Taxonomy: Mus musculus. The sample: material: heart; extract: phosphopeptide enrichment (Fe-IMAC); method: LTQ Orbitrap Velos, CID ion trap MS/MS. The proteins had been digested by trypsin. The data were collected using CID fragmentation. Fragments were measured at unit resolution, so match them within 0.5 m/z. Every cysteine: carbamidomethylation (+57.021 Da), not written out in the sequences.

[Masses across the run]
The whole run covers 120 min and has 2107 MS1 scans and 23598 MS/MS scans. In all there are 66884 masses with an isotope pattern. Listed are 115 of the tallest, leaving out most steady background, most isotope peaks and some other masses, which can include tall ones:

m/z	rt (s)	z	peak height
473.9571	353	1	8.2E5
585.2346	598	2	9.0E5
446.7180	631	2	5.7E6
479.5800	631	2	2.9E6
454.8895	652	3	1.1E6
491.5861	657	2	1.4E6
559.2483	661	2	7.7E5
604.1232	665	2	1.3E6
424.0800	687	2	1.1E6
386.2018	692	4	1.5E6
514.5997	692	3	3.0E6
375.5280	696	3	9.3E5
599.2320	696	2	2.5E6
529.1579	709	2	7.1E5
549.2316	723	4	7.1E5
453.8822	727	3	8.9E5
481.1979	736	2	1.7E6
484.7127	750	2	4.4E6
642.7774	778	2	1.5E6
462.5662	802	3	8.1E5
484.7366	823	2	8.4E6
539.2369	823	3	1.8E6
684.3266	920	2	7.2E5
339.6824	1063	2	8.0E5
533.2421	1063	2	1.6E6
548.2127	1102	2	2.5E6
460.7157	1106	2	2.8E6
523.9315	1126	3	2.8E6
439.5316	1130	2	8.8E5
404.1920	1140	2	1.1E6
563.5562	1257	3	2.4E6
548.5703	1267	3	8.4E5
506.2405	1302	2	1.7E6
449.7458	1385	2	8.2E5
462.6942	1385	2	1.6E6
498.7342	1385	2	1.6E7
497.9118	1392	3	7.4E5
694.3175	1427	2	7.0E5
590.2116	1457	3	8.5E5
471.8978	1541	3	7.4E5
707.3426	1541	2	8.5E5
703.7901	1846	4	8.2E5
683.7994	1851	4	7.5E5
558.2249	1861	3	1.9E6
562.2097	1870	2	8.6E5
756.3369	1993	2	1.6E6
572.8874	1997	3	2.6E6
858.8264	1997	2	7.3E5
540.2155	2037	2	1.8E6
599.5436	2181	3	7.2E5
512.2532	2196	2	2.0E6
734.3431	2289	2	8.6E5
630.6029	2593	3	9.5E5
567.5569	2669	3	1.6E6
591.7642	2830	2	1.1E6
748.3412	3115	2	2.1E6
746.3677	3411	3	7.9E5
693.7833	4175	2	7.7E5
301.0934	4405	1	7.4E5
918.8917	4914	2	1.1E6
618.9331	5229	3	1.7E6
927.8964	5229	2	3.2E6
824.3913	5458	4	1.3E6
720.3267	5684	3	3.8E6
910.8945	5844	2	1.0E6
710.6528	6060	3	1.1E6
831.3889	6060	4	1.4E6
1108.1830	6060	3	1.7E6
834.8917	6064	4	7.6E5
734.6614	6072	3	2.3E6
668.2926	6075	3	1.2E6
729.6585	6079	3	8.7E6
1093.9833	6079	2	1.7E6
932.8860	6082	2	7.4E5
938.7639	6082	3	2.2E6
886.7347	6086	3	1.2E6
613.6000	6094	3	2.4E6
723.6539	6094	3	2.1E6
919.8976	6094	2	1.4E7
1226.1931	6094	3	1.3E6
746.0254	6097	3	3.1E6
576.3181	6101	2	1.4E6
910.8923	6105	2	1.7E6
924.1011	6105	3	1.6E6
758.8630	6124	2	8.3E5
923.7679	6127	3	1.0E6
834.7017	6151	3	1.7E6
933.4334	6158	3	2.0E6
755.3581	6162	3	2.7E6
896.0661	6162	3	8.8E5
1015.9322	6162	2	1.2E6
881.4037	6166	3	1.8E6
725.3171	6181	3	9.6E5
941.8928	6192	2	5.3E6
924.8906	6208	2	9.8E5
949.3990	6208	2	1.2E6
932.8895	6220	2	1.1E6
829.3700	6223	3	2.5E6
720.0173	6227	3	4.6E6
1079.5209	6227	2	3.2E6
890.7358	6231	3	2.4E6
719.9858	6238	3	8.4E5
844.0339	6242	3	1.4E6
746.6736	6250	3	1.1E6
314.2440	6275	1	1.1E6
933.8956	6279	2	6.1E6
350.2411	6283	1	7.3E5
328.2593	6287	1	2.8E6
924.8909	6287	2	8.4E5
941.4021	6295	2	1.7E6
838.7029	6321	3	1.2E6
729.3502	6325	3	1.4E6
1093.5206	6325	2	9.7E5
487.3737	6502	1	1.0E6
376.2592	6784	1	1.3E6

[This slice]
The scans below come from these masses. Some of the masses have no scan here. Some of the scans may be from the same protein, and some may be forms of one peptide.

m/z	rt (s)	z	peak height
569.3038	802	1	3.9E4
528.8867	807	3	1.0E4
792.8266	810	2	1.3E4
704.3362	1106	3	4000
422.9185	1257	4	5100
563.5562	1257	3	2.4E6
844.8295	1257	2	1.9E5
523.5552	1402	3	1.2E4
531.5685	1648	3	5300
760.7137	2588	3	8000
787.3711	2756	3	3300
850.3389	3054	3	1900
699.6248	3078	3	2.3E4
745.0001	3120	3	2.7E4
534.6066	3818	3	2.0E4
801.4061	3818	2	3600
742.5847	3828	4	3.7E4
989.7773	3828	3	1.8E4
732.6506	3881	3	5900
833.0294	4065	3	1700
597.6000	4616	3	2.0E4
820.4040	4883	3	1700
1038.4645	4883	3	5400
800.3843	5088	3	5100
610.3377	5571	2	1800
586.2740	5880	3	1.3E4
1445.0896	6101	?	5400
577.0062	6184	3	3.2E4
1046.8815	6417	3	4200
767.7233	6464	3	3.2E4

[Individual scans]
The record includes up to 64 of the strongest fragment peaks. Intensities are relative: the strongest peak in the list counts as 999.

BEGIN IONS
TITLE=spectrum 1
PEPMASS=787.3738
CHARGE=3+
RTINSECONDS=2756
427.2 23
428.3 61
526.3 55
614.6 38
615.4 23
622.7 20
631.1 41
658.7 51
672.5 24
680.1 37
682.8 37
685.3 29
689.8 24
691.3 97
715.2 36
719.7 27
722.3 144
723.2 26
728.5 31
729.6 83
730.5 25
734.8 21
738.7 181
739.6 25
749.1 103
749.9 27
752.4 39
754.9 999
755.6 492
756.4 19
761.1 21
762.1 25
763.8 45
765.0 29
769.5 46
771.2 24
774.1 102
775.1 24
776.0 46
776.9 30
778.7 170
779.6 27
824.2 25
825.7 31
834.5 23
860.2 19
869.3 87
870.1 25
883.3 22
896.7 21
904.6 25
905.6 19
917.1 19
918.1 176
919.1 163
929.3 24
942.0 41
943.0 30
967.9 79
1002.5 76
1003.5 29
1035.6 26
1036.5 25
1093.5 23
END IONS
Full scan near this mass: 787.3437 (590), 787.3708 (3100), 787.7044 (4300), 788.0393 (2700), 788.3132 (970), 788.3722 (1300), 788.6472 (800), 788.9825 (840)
Marked peaks: 428.3 y4+, 1002.5 y10+, 691.3 y20+++, 738.7 y22+++, 427.2 b4+, 526.3 b5+, 729.6 b22+++, 904.6 y10-H3PO4+, 869.3 y18-H3PO4++, 631.1 b13-H3PO4++, 918.1 y18++ or b19-H3PO4++, 754.9 precursor-H3PO4+++, 1003.5 y10+ 13C
Possible sequences:
* FAAHVSPAQGS(ph)PKPAPAAS(ph)PGVR: 75%
* FAAHVS(ph)PAQGSPKPAPAAS(ph)PGVR: 25%

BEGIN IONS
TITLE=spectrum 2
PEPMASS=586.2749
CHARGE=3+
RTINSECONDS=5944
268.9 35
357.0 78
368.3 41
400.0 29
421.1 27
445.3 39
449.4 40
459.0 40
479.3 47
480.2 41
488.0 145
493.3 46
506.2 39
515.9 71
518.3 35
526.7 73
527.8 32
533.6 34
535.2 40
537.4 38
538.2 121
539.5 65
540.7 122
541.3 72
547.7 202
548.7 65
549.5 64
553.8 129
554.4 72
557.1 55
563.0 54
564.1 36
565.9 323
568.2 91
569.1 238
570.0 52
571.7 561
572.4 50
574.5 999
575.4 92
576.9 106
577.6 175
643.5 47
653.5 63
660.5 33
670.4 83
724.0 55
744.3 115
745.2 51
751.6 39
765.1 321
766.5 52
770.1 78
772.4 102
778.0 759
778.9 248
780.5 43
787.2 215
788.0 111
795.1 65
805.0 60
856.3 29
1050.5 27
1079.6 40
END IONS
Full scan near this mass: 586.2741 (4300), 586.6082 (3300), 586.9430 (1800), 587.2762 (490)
Marked peaks: -
Possible sequences: unknown

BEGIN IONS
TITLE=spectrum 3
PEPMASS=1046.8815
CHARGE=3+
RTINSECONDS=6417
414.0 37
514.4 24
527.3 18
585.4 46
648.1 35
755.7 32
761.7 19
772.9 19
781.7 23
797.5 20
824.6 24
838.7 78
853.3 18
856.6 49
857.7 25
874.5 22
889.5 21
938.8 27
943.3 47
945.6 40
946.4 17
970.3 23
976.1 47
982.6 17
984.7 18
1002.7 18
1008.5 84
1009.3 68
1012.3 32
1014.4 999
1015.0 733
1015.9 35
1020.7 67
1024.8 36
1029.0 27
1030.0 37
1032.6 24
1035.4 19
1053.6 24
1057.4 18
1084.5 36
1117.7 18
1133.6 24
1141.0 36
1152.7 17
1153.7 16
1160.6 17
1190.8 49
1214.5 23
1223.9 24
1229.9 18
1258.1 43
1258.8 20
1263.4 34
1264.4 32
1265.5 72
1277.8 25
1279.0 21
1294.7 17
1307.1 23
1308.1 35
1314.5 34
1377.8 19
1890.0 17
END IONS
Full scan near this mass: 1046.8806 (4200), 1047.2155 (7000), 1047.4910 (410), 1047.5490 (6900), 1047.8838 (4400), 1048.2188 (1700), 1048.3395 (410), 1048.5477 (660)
Marked peaks: 514.4 y4+, 585.4 y5+, 755.7 y7+, 856.6 y8+, 1263.4 y24++, 1307.1 y25++, 874.5 b8+, 1377.8 b12+, 1277.8 b25++, 1053.6 y10-H3PO4+, 1152.7 y11-H3PO4+, 1223.9 y12-H3PO4+, 648.1 y13-H3PO4++, 1084.5 y22-H3PO4++, 1141.0 y23-H3PO4++, 1214.5 y24-H3PO4++, 1258.1 y25-H3PO4++, 1314.5 y26-H3PO4++, 1029.0 b21-H3PO4++, 1014.4 precursor-H3PO4+++, 857.7 y8+ 13C
Possible sequences:
* (ac)-GDQALSFLKDFLAGGIAAAVS(ph)KTAVAPIER: 95%

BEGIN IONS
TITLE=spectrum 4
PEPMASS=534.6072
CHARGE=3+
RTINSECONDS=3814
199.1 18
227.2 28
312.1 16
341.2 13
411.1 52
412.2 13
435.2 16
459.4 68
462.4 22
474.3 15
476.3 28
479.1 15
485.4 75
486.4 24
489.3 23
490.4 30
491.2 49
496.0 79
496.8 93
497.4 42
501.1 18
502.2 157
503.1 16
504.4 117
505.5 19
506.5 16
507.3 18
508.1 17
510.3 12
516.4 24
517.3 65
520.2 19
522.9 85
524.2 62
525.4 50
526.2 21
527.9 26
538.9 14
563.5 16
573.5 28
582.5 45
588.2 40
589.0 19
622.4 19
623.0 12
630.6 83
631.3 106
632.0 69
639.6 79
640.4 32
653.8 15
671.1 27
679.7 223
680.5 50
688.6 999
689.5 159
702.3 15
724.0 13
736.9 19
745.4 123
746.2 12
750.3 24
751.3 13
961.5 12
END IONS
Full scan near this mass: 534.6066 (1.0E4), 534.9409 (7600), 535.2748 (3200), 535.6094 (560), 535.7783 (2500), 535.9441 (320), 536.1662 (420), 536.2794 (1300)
Marked peaks: 524.2 y4+, 504.4 y9++, 631.3 y11++, 688.6 y12++, 227.2 b2+, 490.4 b9++, 582.5 y11-H3PO4++, 639.6 y12-H3PO4++, 497.4 b5-H3PO4+, 679.7 y12-H2O++ or y12-NH3++, 502.2 precursor-H3PO4+++
Possible sequences:
* LLNSS(ph)PEGTVLVHR: 90%
* LLNS(ph)SPEGTVLVHR: 5%

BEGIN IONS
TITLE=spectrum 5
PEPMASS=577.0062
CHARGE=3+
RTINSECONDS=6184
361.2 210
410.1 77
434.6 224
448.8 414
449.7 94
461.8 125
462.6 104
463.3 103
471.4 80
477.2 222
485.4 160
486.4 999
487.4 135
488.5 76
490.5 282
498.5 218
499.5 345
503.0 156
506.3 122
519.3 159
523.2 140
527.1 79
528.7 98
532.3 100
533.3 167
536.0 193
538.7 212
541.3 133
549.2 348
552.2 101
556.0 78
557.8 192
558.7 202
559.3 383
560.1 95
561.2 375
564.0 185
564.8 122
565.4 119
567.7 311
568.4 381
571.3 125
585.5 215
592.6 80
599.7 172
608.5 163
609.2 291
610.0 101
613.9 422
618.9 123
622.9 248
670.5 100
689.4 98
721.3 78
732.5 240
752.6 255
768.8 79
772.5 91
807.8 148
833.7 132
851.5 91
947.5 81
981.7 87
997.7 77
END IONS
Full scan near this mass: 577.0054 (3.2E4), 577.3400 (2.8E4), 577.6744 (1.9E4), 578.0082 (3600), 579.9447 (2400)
Marked peaks: 486.4 y4+, 585.5 y5+, 732.5 y6+, 833.7 y7+, 523.2 b5+, 448.8 b8++, 997.7 b9+, 499.5 b9++, 721.3 b13++, 506.3 b5-NH3+, 571.3 precursor-H2O+++, 487.4 y4+ 13C
Possible sequences:
* PEAKPLIFTFVPTLR: 99%

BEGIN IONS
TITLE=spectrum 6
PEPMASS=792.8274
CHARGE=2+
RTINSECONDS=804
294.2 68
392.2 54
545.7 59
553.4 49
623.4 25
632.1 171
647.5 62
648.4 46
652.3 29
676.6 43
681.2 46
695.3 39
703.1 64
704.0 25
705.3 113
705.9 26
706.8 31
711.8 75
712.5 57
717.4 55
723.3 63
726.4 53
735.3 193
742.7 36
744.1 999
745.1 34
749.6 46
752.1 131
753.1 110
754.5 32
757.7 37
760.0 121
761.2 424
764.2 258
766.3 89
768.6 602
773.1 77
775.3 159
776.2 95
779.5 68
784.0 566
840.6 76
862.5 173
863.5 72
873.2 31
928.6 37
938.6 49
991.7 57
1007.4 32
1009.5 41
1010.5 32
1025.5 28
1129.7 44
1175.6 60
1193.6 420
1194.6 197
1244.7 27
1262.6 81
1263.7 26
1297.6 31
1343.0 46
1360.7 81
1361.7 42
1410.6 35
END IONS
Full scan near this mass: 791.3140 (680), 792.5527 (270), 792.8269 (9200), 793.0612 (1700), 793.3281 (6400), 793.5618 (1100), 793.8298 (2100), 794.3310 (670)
Marked peaks: 647.5 y6+, 775.3 y7+, 862.5 y8+, 1009.5 y9+, 1193.6 y11+, 1360.7 y12+, 392.2 b3+, 723.3 b6+, 1025.5 b9+, 1297.6 b12+, 1410.6 b13+, 1175.6 y11-H2O+, 1262.6 y12-H3PO4+, 632.1 y12-H3PO4++, 294.2 b3-H3PO4+, 705.3 b6-H2O+, 712.5 b7-H3PO4+, 840.6 b8-H3PO4+, 1007.4 b9-H2O+, 695.3 a6+, 744.1 precursor-H3PO4++, 784.0 precursor-H2O++, 776.2 y7+ 13C, 863.5 y8+ 13C, 1010.5 y9+ 13C, 1194.6 y11+ 13C, 1263.7 y12-H3PO4+ 13C, 1361.7 y12+ 13C
Possible sequences:
* SHS(ph)PSM(ox)SQSGSQLR: 98%

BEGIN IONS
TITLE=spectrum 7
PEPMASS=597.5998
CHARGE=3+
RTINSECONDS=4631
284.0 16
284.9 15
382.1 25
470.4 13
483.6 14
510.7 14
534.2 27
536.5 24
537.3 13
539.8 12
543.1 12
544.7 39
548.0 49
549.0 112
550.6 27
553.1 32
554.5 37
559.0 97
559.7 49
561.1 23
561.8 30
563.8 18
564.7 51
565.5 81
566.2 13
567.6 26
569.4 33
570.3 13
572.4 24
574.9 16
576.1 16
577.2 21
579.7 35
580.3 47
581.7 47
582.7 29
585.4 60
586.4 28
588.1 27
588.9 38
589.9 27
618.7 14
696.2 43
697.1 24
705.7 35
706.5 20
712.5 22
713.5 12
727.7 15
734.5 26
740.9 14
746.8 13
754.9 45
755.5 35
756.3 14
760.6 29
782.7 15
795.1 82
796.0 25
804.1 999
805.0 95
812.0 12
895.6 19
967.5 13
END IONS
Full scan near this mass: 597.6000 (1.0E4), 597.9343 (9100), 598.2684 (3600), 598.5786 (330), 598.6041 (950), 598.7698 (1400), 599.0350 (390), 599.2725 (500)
Marked peaks: -
Possible sequences: not identified

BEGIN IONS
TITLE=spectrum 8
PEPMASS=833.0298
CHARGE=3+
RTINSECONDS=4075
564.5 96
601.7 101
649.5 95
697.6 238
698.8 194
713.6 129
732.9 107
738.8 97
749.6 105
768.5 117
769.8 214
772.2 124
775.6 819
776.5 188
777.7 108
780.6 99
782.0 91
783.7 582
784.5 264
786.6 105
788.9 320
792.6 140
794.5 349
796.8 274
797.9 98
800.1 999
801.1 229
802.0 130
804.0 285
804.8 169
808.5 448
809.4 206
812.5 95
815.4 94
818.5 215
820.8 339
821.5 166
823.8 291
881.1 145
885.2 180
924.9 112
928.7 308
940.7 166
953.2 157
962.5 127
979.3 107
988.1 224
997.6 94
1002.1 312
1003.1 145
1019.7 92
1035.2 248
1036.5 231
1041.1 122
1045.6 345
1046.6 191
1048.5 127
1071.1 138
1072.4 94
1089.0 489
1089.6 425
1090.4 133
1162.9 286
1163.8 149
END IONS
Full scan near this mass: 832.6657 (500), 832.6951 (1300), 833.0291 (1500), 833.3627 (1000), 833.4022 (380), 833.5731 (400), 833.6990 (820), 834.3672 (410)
Marked peaks: 649.5 y12++, 885.2 y17++, 928.7 y18++, 1002.1 y19++, 1045.6 y20++, 1089.0 y21++, 775.6 y22+++, 997.6 y10-H3PO4+
Possible sequences:
* ATFSSM(ox)SGLDSVSDSGEGRGS(ph)PLR picked at isotope +1: 70%

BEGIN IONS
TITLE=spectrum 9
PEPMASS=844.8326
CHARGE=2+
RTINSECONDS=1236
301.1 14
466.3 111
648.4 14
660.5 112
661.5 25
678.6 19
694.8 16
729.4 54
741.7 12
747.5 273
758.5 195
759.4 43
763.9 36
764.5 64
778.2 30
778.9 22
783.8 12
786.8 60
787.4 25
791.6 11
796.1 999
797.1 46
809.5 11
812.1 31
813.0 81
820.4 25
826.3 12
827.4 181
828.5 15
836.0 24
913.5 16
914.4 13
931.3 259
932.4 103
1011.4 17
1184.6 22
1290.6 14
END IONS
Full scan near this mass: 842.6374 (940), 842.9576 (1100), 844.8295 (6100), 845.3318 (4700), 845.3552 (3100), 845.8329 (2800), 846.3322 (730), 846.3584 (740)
Marked peaks: 758.5 y6+, 729.4 b6+, 931.3 b8+, 466.3 b8++, 1184.6 b11+, 660.5 y6-H3PO4+, 1290.6 y12-H3PO4+, 796.1 precursor-H3PO4++, 836.0 precursor-H2O++, 759.4 y6+ 13C, 932.4 b8+ 13C
Possible sequences:
* YHGHSM(ox)SDPGVS(ph)YR: 90%

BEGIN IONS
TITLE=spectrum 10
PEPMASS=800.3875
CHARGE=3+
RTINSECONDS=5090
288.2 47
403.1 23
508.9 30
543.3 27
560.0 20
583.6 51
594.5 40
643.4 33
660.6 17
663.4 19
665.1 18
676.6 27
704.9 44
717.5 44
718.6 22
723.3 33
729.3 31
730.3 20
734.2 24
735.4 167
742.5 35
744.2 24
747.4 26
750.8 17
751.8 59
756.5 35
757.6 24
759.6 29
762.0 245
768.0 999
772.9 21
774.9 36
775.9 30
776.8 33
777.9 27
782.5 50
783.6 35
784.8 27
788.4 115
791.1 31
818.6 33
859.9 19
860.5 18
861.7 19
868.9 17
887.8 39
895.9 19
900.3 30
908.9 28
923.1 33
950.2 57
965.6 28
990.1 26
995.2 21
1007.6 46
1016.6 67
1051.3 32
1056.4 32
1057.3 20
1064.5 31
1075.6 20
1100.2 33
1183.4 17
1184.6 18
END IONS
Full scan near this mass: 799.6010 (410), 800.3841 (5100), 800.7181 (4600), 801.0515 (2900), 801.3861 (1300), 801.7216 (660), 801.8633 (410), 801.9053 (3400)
Marked peaks: 288.2 y2+, 717.5 y7+, 818.6 y8+, 1016.6 y10+, 676.6 y13++, 704.9 y14++, 965.6 y19++, 1100.2 y21++, 583.6 b5+, 543.3 y11-H3PO4++, 1051.3 y21-H3PO4++, 742.5 b15-H3PO4++, 1007.6 b21-H3PO4++, 768.0 precursor-H3PO4+++, 718.6 y7+ 13C
Possible sequences:
* TVIRLPS(ph)GSGPAS(ph)PTTGSAVDIR: 50%
* TVIRLPSGS(ph)GPAS(ph)PTTGSAVDIR: 40%

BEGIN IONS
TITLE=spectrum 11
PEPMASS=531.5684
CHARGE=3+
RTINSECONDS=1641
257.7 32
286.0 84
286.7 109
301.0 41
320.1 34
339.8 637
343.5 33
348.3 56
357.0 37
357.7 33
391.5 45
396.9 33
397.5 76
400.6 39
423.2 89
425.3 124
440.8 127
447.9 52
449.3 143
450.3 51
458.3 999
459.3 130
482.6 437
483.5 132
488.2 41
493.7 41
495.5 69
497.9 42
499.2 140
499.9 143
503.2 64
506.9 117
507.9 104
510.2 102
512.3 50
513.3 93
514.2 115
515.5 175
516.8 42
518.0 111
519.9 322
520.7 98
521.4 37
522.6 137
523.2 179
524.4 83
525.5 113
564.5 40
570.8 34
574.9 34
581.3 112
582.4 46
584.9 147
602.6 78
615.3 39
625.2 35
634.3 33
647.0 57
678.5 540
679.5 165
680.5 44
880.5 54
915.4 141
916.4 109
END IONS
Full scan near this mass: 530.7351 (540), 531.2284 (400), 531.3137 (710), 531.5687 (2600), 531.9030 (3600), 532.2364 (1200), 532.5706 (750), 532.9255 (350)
Marked peaks: 425.3 y3+, 581.3 y5+, 678.5 y6+, 339.8 y6++, 880.5 y8+, 440.8 y8++, 647.0 y12++, 915.4 b8+, 458.3 b8++, 506.9 b9++, 584.9 b11++, 449.3 b8-H2O++, 679.5 y6+ 13C
Possible sequences:
* YHGHSMSDPGVSYR: 99%

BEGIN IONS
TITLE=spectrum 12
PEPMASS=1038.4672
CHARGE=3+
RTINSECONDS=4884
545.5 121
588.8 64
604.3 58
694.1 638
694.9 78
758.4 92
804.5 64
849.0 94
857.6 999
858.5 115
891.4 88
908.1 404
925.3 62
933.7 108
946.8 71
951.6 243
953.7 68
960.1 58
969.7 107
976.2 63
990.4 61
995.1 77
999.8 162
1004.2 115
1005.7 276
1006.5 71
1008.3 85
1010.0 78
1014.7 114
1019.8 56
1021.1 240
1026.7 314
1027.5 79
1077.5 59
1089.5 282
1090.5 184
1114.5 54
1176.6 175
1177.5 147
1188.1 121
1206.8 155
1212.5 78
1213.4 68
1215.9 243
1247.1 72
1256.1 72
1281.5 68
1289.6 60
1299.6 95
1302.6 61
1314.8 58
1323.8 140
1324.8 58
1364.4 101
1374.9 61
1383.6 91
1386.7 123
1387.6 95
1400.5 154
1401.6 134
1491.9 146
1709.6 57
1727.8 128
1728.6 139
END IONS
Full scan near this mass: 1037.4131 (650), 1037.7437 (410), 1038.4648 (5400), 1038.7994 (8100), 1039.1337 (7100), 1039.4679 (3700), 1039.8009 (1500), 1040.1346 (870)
Marked peaks: 604.3 y5+, 804.5 y7+, 891.4 y8+, 1089.5 y10+, 545.5 y10++, 1176.6 y11+, 588.8 y11++, 1289.6 y12+, 1386.7 y13+, 694.1 y13++, 758.4 y14++, 857.6 y16++, 908.1 y17++, 951.6 y18++, 1008.3 y19++, 1215.9 y24++, 1323.8 y26++, 925.3 b9+, 1212.5 b12+, 1299.6 b13+, 1400.5 b14+, 1727.8 b17+, 969.7 b19++, 1314.8 y26-H2O++, 1114.5 b12-H3PO4+, 1281.5 b13-H2O+, 1302.6 b14-H3PO4+, 1383.6 b14-NH3+, 1004.2 b20-H2O++, 1206.8 b25-H3PO4++ or y24-H2O++, 1364.4 b28-H3PO4++ or y27-H2O++, 1090.5 y10+ 13C, 1177.5 y11+ 13C, 1213.4 b12+ 13C, 1387.6 y13+ 13C, 1401.6 b14+ 13C, 1728.6 b17+ 13C
Possible sequences:
* SNS(ph)VDTGPSSSLSTPTEPLSPTSSLGEERN: 40%
* S(ph)NSVDTGPSSSLSTPTEPLSPTSSLGEERN: 25%
* SNSVDT(ph)GPSSSLSTPTEPLSPTSSLGEERN: 20%
* SNSVDTGPS(ph)SSLSTPTEPLSPTSSLGEERN: 10%

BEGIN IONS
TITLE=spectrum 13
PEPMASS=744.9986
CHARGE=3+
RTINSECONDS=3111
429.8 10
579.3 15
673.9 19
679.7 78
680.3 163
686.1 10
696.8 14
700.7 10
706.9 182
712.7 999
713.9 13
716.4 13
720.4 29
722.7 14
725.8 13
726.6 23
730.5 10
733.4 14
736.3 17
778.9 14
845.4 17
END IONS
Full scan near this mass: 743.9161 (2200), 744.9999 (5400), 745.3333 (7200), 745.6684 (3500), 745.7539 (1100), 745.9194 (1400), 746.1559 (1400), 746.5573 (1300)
Marked peaks: 712.7 precursor-H3PO4+++
Possible sequences:
* RIS(ph)QTS(ph)QVSIDAAHGYSPR: 20%
* RIS(ph)QTSQVS(ph)IDAAHGYSPR: 10%
* RISQTS(ph)QVS(ph)IDAAHGYSPR: 10%
* RIS(ph)QT(ph)SQVSIDAAHGYSPR: 5%

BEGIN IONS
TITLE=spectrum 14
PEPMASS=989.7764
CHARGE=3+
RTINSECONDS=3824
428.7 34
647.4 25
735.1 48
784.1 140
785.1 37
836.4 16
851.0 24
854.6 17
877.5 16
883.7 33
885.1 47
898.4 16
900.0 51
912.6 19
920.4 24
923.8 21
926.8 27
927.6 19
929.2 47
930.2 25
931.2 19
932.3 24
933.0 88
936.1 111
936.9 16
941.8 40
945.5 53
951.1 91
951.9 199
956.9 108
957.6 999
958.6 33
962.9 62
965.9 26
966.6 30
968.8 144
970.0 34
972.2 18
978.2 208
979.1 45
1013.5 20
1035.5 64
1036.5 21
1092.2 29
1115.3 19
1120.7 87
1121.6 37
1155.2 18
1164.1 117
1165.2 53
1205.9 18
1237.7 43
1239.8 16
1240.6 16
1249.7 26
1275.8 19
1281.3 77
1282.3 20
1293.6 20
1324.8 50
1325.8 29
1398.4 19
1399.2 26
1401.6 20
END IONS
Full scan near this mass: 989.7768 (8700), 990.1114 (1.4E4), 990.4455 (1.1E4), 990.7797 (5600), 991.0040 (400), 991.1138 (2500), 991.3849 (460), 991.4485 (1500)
Marked peaks: 1293.6 y11+, 647.4 y11++, 784.1 y14++, 885.1 y16++, 978.2 y18++, 1035.5 y19++, 1092.2 y20++, 1120.7 y21++, 1164.1 y22++, 1237.7 y23++, 1281.3 y24++, 1401.6 b14+, 735.1 y14-H3PO4++, 929.2 y18-H3PO4++, 968.8 y18-H2O++, 957.6 precursor-H3PO4+++
Possible sequences:
* ATFSSM(ox)SGLDSVSDSGEGRGS(ph)PLREVSR: 80%
* ATFSSM(ox)SGLDSVSDSGEGRGSPLREVS(ph)R: 10%
* ATFSSM(ox)SGLDSVSDS(ph)GEGRGSPLREVSR: 5%

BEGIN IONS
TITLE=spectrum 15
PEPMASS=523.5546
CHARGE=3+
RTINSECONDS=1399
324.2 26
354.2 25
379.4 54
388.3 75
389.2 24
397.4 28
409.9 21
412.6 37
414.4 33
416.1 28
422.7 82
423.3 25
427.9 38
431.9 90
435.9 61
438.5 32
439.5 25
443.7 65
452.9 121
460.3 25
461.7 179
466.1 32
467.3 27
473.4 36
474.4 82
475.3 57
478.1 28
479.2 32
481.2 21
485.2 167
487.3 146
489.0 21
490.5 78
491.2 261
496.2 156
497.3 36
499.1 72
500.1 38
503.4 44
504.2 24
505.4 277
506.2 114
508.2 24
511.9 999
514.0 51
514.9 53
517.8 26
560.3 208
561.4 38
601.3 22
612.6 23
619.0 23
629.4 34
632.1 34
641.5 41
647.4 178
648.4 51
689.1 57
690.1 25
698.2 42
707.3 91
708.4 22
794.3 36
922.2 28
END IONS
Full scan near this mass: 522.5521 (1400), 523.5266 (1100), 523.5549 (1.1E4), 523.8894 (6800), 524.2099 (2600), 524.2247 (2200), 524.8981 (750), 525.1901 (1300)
Marked peaks: 503.4 y4+, 560.3 y5+, 647.4 y6+, 431.9 y8++, 707.3 b6+, 794.3 b7+, 922.2 b8+, 461.7 b8++, 505.4 b9++, 452.9 b8-H2O++, 496.2 b9-H2O++, 491.2 precursor-H3PO4+++, 561.4 y5+ 13C, 648.4 y6+ 13C, 708.4 b6+ 13C
Possible sequences:
* SHS(ph)PSMSQSGSQLR: 70%
* S(ph)HSPSMSQSGSQLR: 25%

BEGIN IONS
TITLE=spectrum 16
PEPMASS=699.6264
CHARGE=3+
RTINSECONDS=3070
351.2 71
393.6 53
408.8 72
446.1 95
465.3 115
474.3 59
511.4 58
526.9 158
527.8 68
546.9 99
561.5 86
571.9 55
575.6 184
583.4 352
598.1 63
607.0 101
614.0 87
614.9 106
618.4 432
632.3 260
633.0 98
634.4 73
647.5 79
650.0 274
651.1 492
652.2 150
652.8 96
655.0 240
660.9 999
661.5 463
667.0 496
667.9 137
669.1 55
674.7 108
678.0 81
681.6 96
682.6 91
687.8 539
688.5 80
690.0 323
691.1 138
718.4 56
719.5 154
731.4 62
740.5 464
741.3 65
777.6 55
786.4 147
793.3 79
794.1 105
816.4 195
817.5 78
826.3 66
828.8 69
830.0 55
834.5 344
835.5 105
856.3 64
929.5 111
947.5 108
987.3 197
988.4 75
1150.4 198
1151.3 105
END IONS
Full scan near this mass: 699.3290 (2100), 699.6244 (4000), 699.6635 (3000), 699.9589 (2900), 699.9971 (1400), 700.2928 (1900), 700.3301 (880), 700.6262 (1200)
Marked peaks: 618.4 y6+, 719.5 y7+, 834.5 y8+, 947.5 y9+, 474.3 y9++, 741.3 b7+, 856.3 b8+, 987.3 b9+, 1150.4 b10+, 575.6 b10++, 632.3 b11++, 690.0 b12++, 740.5 b13++, 816.4 y8-H2O+, 929.5 y9-H2O+, 465.3 y9-H2O++, 546.9 y10-H2O++, 526.9 b10-H3PO4++, 583.4 b11-H3PO4++, 731.4 b13-H2O++, 667.0 precursor-H3PO4+++, 835.5 y8+ 13C, 988.4 b9+ 13C, 1151.3 b10+ 13C
Possible sequences:
* RGS(ph)GSSEDMYLDTPTSASR: 35%
* RGSGS(ph)SEDMYLDTPTSASR: 35%
* RGSGSS(ph)EDMYLDTPTSASR: 25%

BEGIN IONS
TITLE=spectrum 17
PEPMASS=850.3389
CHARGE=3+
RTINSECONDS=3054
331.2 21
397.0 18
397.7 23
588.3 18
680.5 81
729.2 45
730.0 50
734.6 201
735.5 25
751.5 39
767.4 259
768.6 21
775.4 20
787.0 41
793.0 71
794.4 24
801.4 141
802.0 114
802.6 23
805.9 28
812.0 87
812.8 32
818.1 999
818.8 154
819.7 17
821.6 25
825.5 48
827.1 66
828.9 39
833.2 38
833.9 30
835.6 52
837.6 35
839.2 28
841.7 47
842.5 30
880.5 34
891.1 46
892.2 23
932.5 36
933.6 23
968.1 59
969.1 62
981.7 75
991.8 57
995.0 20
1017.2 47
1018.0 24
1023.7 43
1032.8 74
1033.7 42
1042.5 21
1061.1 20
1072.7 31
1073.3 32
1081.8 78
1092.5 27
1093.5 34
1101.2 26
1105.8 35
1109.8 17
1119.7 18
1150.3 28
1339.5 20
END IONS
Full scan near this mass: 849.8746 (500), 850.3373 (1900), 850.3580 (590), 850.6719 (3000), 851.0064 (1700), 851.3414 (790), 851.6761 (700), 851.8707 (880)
Marked peaks: 331.2 y2+, 835.6 y14++, 981.7 y16++, 1017.2 y17++, 767.4 y19+++, 588.3 b5+, 880.5 b7+, 1092.5 b9+, 775.4 y6-H2O+, 680.5 y12-H3PO4++, 932.5 y16-H3PO4++, 968.1 y17-H3PO4++, 734.6 y19-H3PO4+++, 1061.1 b19-H3PO4++, 818.1 precursor-H3PO4+++
Possible sequences:
* SYHEAYEPDYGGGYS(ph)PSYDRR: 85%
* SYHEAYEPDYGGGYSPS(ph)YDRR: 10%

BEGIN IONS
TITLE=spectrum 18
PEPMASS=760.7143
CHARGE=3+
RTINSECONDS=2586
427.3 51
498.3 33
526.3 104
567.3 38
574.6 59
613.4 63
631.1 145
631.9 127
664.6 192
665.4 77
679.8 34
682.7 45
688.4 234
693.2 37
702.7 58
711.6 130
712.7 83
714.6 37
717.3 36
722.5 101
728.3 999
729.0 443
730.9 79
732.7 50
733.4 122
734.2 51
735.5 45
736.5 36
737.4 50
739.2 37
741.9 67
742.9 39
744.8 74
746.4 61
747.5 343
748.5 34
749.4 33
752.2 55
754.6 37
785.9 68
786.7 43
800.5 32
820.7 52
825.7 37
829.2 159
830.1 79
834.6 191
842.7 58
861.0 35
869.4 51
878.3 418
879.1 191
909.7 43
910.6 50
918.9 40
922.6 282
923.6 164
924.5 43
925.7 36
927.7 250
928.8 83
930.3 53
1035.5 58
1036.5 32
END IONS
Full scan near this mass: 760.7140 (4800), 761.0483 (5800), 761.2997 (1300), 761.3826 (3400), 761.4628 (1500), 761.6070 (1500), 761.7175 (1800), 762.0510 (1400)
Marked peaks: 922.6 y10+, 927.7 y19++, 664.6 y20+++, 688.4 y21+++, 427.3 b4+, 526.3 b5+, 613.4 b6+, 829.2 y18-H3PO4++, 1035.5 b11-H3PO4+, 631.1 b13-H3PO4++, 834.6 y17++ or b18-H3PO4++, 878.3 y18++ or b19-H3PO4++, 728.3 precursor-H3PO4+++, 923.6 y10+ 13C, 1036.5 b11-H3PO4+ 13C
Possible sequences:
* FAAHVSPAQGS(ph)PKPAPAASPGVR: 85%

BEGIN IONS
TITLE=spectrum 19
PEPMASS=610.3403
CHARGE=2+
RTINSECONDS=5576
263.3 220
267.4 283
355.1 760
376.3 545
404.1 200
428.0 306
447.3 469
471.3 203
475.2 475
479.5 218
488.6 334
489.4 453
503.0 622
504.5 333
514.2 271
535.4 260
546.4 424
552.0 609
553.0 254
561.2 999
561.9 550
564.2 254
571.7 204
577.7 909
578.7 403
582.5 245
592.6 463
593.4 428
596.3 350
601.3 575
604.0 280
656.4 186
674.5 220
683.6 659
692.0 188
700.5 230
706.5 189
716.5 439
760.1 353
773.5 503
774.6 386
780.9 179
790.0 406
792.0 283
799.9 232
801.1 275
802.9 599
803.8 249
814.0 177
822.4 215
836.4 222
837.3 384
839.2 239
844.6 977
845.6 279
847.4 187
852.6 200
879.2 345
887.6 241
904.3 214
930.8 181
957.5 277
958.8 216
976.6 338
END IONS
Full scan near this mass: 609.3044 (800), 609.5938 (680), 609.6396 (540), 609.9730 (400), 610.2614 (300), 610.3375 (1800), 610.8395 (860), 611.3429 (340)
Marked peaks: 404.1 y4+, 475.2 y5+, 546.4 y6+, 716.5 y8+, 773.5 y9+, 844.6 y10+, 957.5 y11+, 479.5 y11++, 263.3 b2+, 376.3 b3+, 447.3 b4+, 504.5 b5+, 561.2 b6+, 674.5 b7+, 887.6 b10+, 656.4 b7-H2O+, 601.3 precursor-H2O++, 845.6 y10+ 13C
Possible sequences:
* DFLAGGIAAAVSK: 99%

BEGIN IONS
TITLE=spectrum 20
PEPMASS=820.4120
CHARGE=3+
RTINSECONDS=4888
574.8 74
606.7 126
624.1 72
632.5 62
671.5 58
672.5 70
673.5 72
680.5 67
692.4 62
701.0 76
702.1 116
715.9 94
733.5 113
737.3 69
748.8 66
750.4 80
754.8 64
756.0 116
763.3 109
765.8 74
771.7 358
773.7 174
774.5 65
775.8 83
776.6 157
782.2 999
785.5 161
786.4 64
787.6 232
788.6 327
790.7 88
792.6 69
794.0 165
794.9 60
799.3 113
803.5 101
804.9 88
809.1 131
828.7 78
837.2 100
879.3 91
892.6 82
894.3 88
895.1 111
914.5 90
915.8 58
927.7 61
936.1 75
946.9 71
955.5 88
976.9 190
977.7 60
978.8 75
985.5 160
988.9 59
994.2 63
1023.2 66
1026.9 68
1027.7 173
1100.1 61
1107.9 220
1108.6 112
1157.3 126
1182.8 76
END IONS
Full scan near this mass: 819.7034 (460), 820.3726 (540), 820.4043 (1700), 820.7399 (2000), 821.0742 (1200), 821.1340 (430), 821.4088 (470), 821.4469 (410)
Marked peaks: 672.5 y6+, 785.5 y7+, 914.5 y8+, 985.5 y9+, 673.5 y12++, 702.1 y13++, 794.0 y15++, 773.7 b15++, 894.3 b17++, 994.2 b19++, 1157.3 b22++, 788.6 b16-H3PO4++, 1107.9 b21++ or b22-H3PO4++, 786.4 y7+ 13C
Possible sequences:
* VHGLPTTS(ph)PSGVNM(ox)AELAQQVVK: 60%
* VHGLPTT(ph)SPSGVNM(ox)AELAQQVVK: 15%
* VHGLPT(ph)TSPSGVNM(ox)AELAQQVVK: 10%

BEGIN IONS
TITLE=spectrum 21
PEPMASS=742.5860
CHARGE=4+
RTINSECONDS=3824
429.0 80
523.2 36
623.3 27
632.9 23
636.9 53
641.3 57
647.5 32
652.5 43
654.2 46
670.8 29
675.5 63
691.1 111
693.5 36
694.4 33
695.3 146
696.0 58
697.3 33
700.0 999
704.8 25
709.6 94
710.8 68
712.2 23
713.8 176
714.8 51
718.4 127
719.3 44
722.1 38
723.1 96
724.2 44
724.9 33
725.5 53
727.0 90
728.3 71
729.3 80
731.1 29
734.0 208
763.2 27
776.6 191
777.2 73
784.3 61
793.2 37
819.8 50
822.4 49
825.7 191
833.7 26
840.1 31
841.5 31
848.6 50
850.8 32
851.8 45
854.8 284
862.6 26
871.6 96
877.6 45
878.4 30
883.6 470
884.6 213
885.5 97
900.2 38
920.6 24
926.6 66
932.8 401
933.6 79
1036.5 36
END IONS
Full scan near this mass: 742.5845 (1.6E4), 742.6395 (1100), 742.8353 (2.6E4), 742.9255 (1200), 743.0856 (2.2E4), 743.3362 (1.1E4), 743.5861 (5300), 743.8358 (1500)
Marked peaks: 776.6 y22+++, 825.7 y23+++, 854.8 y24+++, 883.6 y25+++, 932.8 y26+++, 641.3 b6+, 728.3 b7+, 718.4 precursor-H3PO4++++
Possible sequences:
* ATFSSM(ox)SGLDSVSDSGEGRGS(ph)PLREVSR: 70%
* ATFSSM(ox)SGLDSVSDS(ph)GEGRGSPLREVSR: 10%
* ATFSSM(ox)SGLDSVSDSGEGRGSPLREVS(ph)R: 10%

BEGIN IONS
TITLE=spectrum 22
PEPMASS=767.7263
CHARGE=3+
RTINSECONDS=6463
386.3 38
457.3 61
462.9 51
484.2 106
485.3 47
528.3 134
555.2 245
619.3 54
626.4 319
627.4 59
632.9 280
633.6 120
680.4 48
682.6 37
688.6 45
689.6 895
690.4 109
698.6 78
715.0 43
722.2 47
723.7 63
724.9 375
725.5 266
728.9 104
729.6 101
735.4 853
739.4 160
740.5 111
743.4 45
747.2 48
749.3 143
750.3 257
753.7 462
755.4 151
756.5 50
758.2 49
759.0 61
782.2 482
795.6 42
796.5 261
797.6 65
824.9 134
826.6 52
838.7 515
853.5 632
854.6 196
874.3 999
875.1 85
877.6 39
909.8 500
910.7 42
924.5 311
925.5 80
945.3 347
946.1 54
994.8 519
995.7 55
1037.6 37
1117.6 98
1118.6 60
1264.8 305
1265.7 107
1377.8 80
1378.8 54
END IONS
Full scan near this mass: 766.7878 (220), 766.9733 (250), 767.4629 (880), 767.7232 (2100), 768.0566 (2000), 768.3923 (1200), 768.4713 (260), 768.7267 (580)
Marked peaks: 484.2 y4+, 555.2 y5+, 626.4 y6+, 739.4 y7+, 796.5 y8+, 853.5 y9+, 924.5 y10+, 462.9 y10++, 1037.6 y11+, 1117.6 b10+, 1264.8 b11+, 632.9 b11++, 1377.8 b12+, 689.6 b12++, 724.9 b13++, 753.7 b14++, 782.2 b15++, 838.7 b16++, 874.3 b17++, 909.8 b18++, 945.3 b19++, 994.8 b20++, 386.3 y4-H3PO4+, 457.3 y5-H3PO4+, 528.3 y6-H3PO4+, 698.6 y8-H3PO4+, 755.4 y9-H3PO4+, 826.6 y10-H3PO4+, 722.2 y15-H3PO4++, 795.6 y16-H3PO4++, 743.4 b7-H2O+, 680.4 b12-H2O++, 735.4 precursor-H3PO4+++, 485.3 y4+ 13C, 627.4 y6+ 13C, 756.5 y9-H3PO4+ 13C, 797.6 y8+ 13C, 854.6 y9+ 13C, 925.5 y10+ 13C, 1118.6 b10+ 13C, 1265.7 b11+ 13C, 1378.8 b12+ 13C
Possible sequences:
* (ac)-GDQALSFLKDFLAGGIAAAVS(ph)K: 95%
* GDQALSFLK(ac)DFLAGGIAAAVS(ph)K: 5%

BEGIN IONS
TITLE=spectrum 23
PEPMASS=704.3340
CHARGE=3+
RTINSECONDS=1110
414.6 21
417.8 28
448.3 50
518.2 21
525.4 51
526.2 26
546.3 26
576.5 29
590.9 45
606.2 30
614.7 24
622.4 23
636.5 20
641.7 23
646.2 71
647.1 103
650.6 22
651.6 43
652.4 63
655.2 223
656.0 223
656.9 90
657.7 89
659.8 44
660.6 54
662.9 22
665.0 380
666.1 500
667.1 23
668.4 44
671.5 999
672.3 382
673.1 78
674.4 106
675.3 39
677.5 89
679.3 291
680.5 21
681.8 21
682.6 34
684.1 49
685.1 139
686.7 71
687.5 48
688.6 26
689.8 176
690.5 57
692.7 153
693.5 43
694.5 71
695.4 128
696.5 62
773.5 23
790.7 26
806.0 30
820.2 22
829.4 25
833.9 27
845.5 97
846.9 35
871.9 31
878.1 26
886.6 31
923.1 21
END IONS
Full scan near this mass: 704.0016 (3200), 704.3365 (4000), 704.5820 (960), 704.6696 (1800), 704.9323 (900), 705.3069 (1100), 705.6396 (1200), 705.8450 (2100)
Marked peaks: -
Possible sequences: not identified

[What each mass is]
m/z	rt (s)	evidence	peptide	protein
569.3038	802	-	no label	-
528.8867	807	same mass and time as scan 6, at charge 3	SHS(ph)PSM(ox)SQSGSQLR	Lmo7
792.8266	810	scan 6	SHS(ph)PSM(ox)SQSGSQLR	Lmo7
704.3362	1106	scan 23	no label	-
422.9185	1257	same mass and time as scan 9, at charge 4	YHGHSM(ox)SDPGVS(ph)YR	Pdha1
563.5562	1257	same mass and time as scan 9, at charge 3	YHGHSM(ox)SDPGVS(ph)YR	Pdha1
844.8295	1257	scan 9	YHGHSM(ox)SDPGVS(ph)YR	Pdha1
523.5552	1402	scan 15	SHS(ph)PSMSQSGSQLR (site uncertain)	Lmo7
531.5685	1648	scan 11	YHGHSMSDPGVSYR	Pdha1
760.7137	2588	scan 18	FAAHVSPAQGS(ph)PKPAPAASPGVR	Tfeb
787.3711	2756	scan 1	FAAHVSPAQGS(ph)PKPAPAAS(ph)PGVR (site uncertain)	Tfeb
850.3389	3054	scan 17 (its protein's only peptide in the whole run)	SYHEAYEPDYGGGYS(ph)PSYDRR (site uncertain)	Tjp2 (rests on one peptide)
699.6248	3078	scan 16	RGS(ph)GSSEDMYLDTPTSASR (site uncertain)	Ppp1r3a
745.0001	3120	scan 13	RIS(ph)QTS(ph)QVSIDAAHGYSPR (only a guess)	Ryr2, if the peptide is right
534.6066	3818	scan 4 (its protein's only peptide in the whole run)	LLNSS(ph)PEGTVLVHR (site uncertain)	Uncharacterized protein C4orf54 homolog (E0CYV9) (rests on one peptide)
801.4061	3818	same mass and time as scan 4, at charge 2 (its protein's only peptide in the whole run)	LLNSS(ph)PEGTVLVHR (site uncertain)	Uncharacterized protein C4orf54 homolog (E0CYV9) (rests on one peptide)
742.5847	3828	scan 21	ATFSSM(ox)SGLDSVSDSGEGRGS(ph)PLREVSR (site uncertain)	Lmo7
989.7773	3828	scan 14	ATFSSM(ox)SGLDSVSDSGEGRGS(ph)PLREVSR (site uncertain)	Lmo7
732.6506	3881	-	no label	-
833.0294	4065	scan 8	ATFSSM(ox)SGLDSVSDSGEGRGS(ph)PLR picked at isotope +1 (uncertain)	Lmo7, if the peptide is right
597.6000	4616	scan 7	no label	-
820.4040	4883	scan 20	VHGLPTTS(ph)PSGVNM(ox)AELAQQVVK (site uncertain)	Tfeb
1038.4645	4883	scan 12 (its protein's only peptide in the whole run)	SNS(ph)VDTGPSSSLSTPTEPLSPTSSLGEERN (site uncertain)	Gys1 (rests on one peptide)
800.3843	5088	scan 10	TVIRLPS(ph)GSGPAS(ph)PTTGSAVDIR (site uncertain)	Ahnak
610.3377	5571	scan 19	DFLAGGIAAAVSK	Slc25a4
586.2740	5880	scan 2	no label	-
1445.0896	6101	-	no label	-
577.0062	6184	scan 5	PEAKPLIFTFVPTLR	Mlip (or a close relative)
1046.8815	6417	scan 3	(ac)-GDQALSFLKDFLAGGIAAAVS(ph)KTAVAPIER	Slc25a4
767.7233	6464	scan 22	(ac)-GDQALSFLKDFLAGGIAAAVS(ph)K (site uncertain)	Slc25a4

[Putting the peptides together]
- Scans 1, 18 and 20: 2 peptides of Transcription factor EB (Tfeb, Q9R210). These scans cover residues 103-125 and 324-346 of its 475 residues.
- Scans 3, 19 and 22: 3 peptides of ADP/ATP translocase 1 (Slc25a4, P48962). These scans cover residues 2-31 of its 298 residues.
- Scans 6, 14, 15 and 21: 2 peptides of LIM domain only 7 (Lmo7, A0AAQ4VMW3). These scans cover residues 1000-1027 and 1621-1634 of its 1713 residues. Scan 8 may belong here too.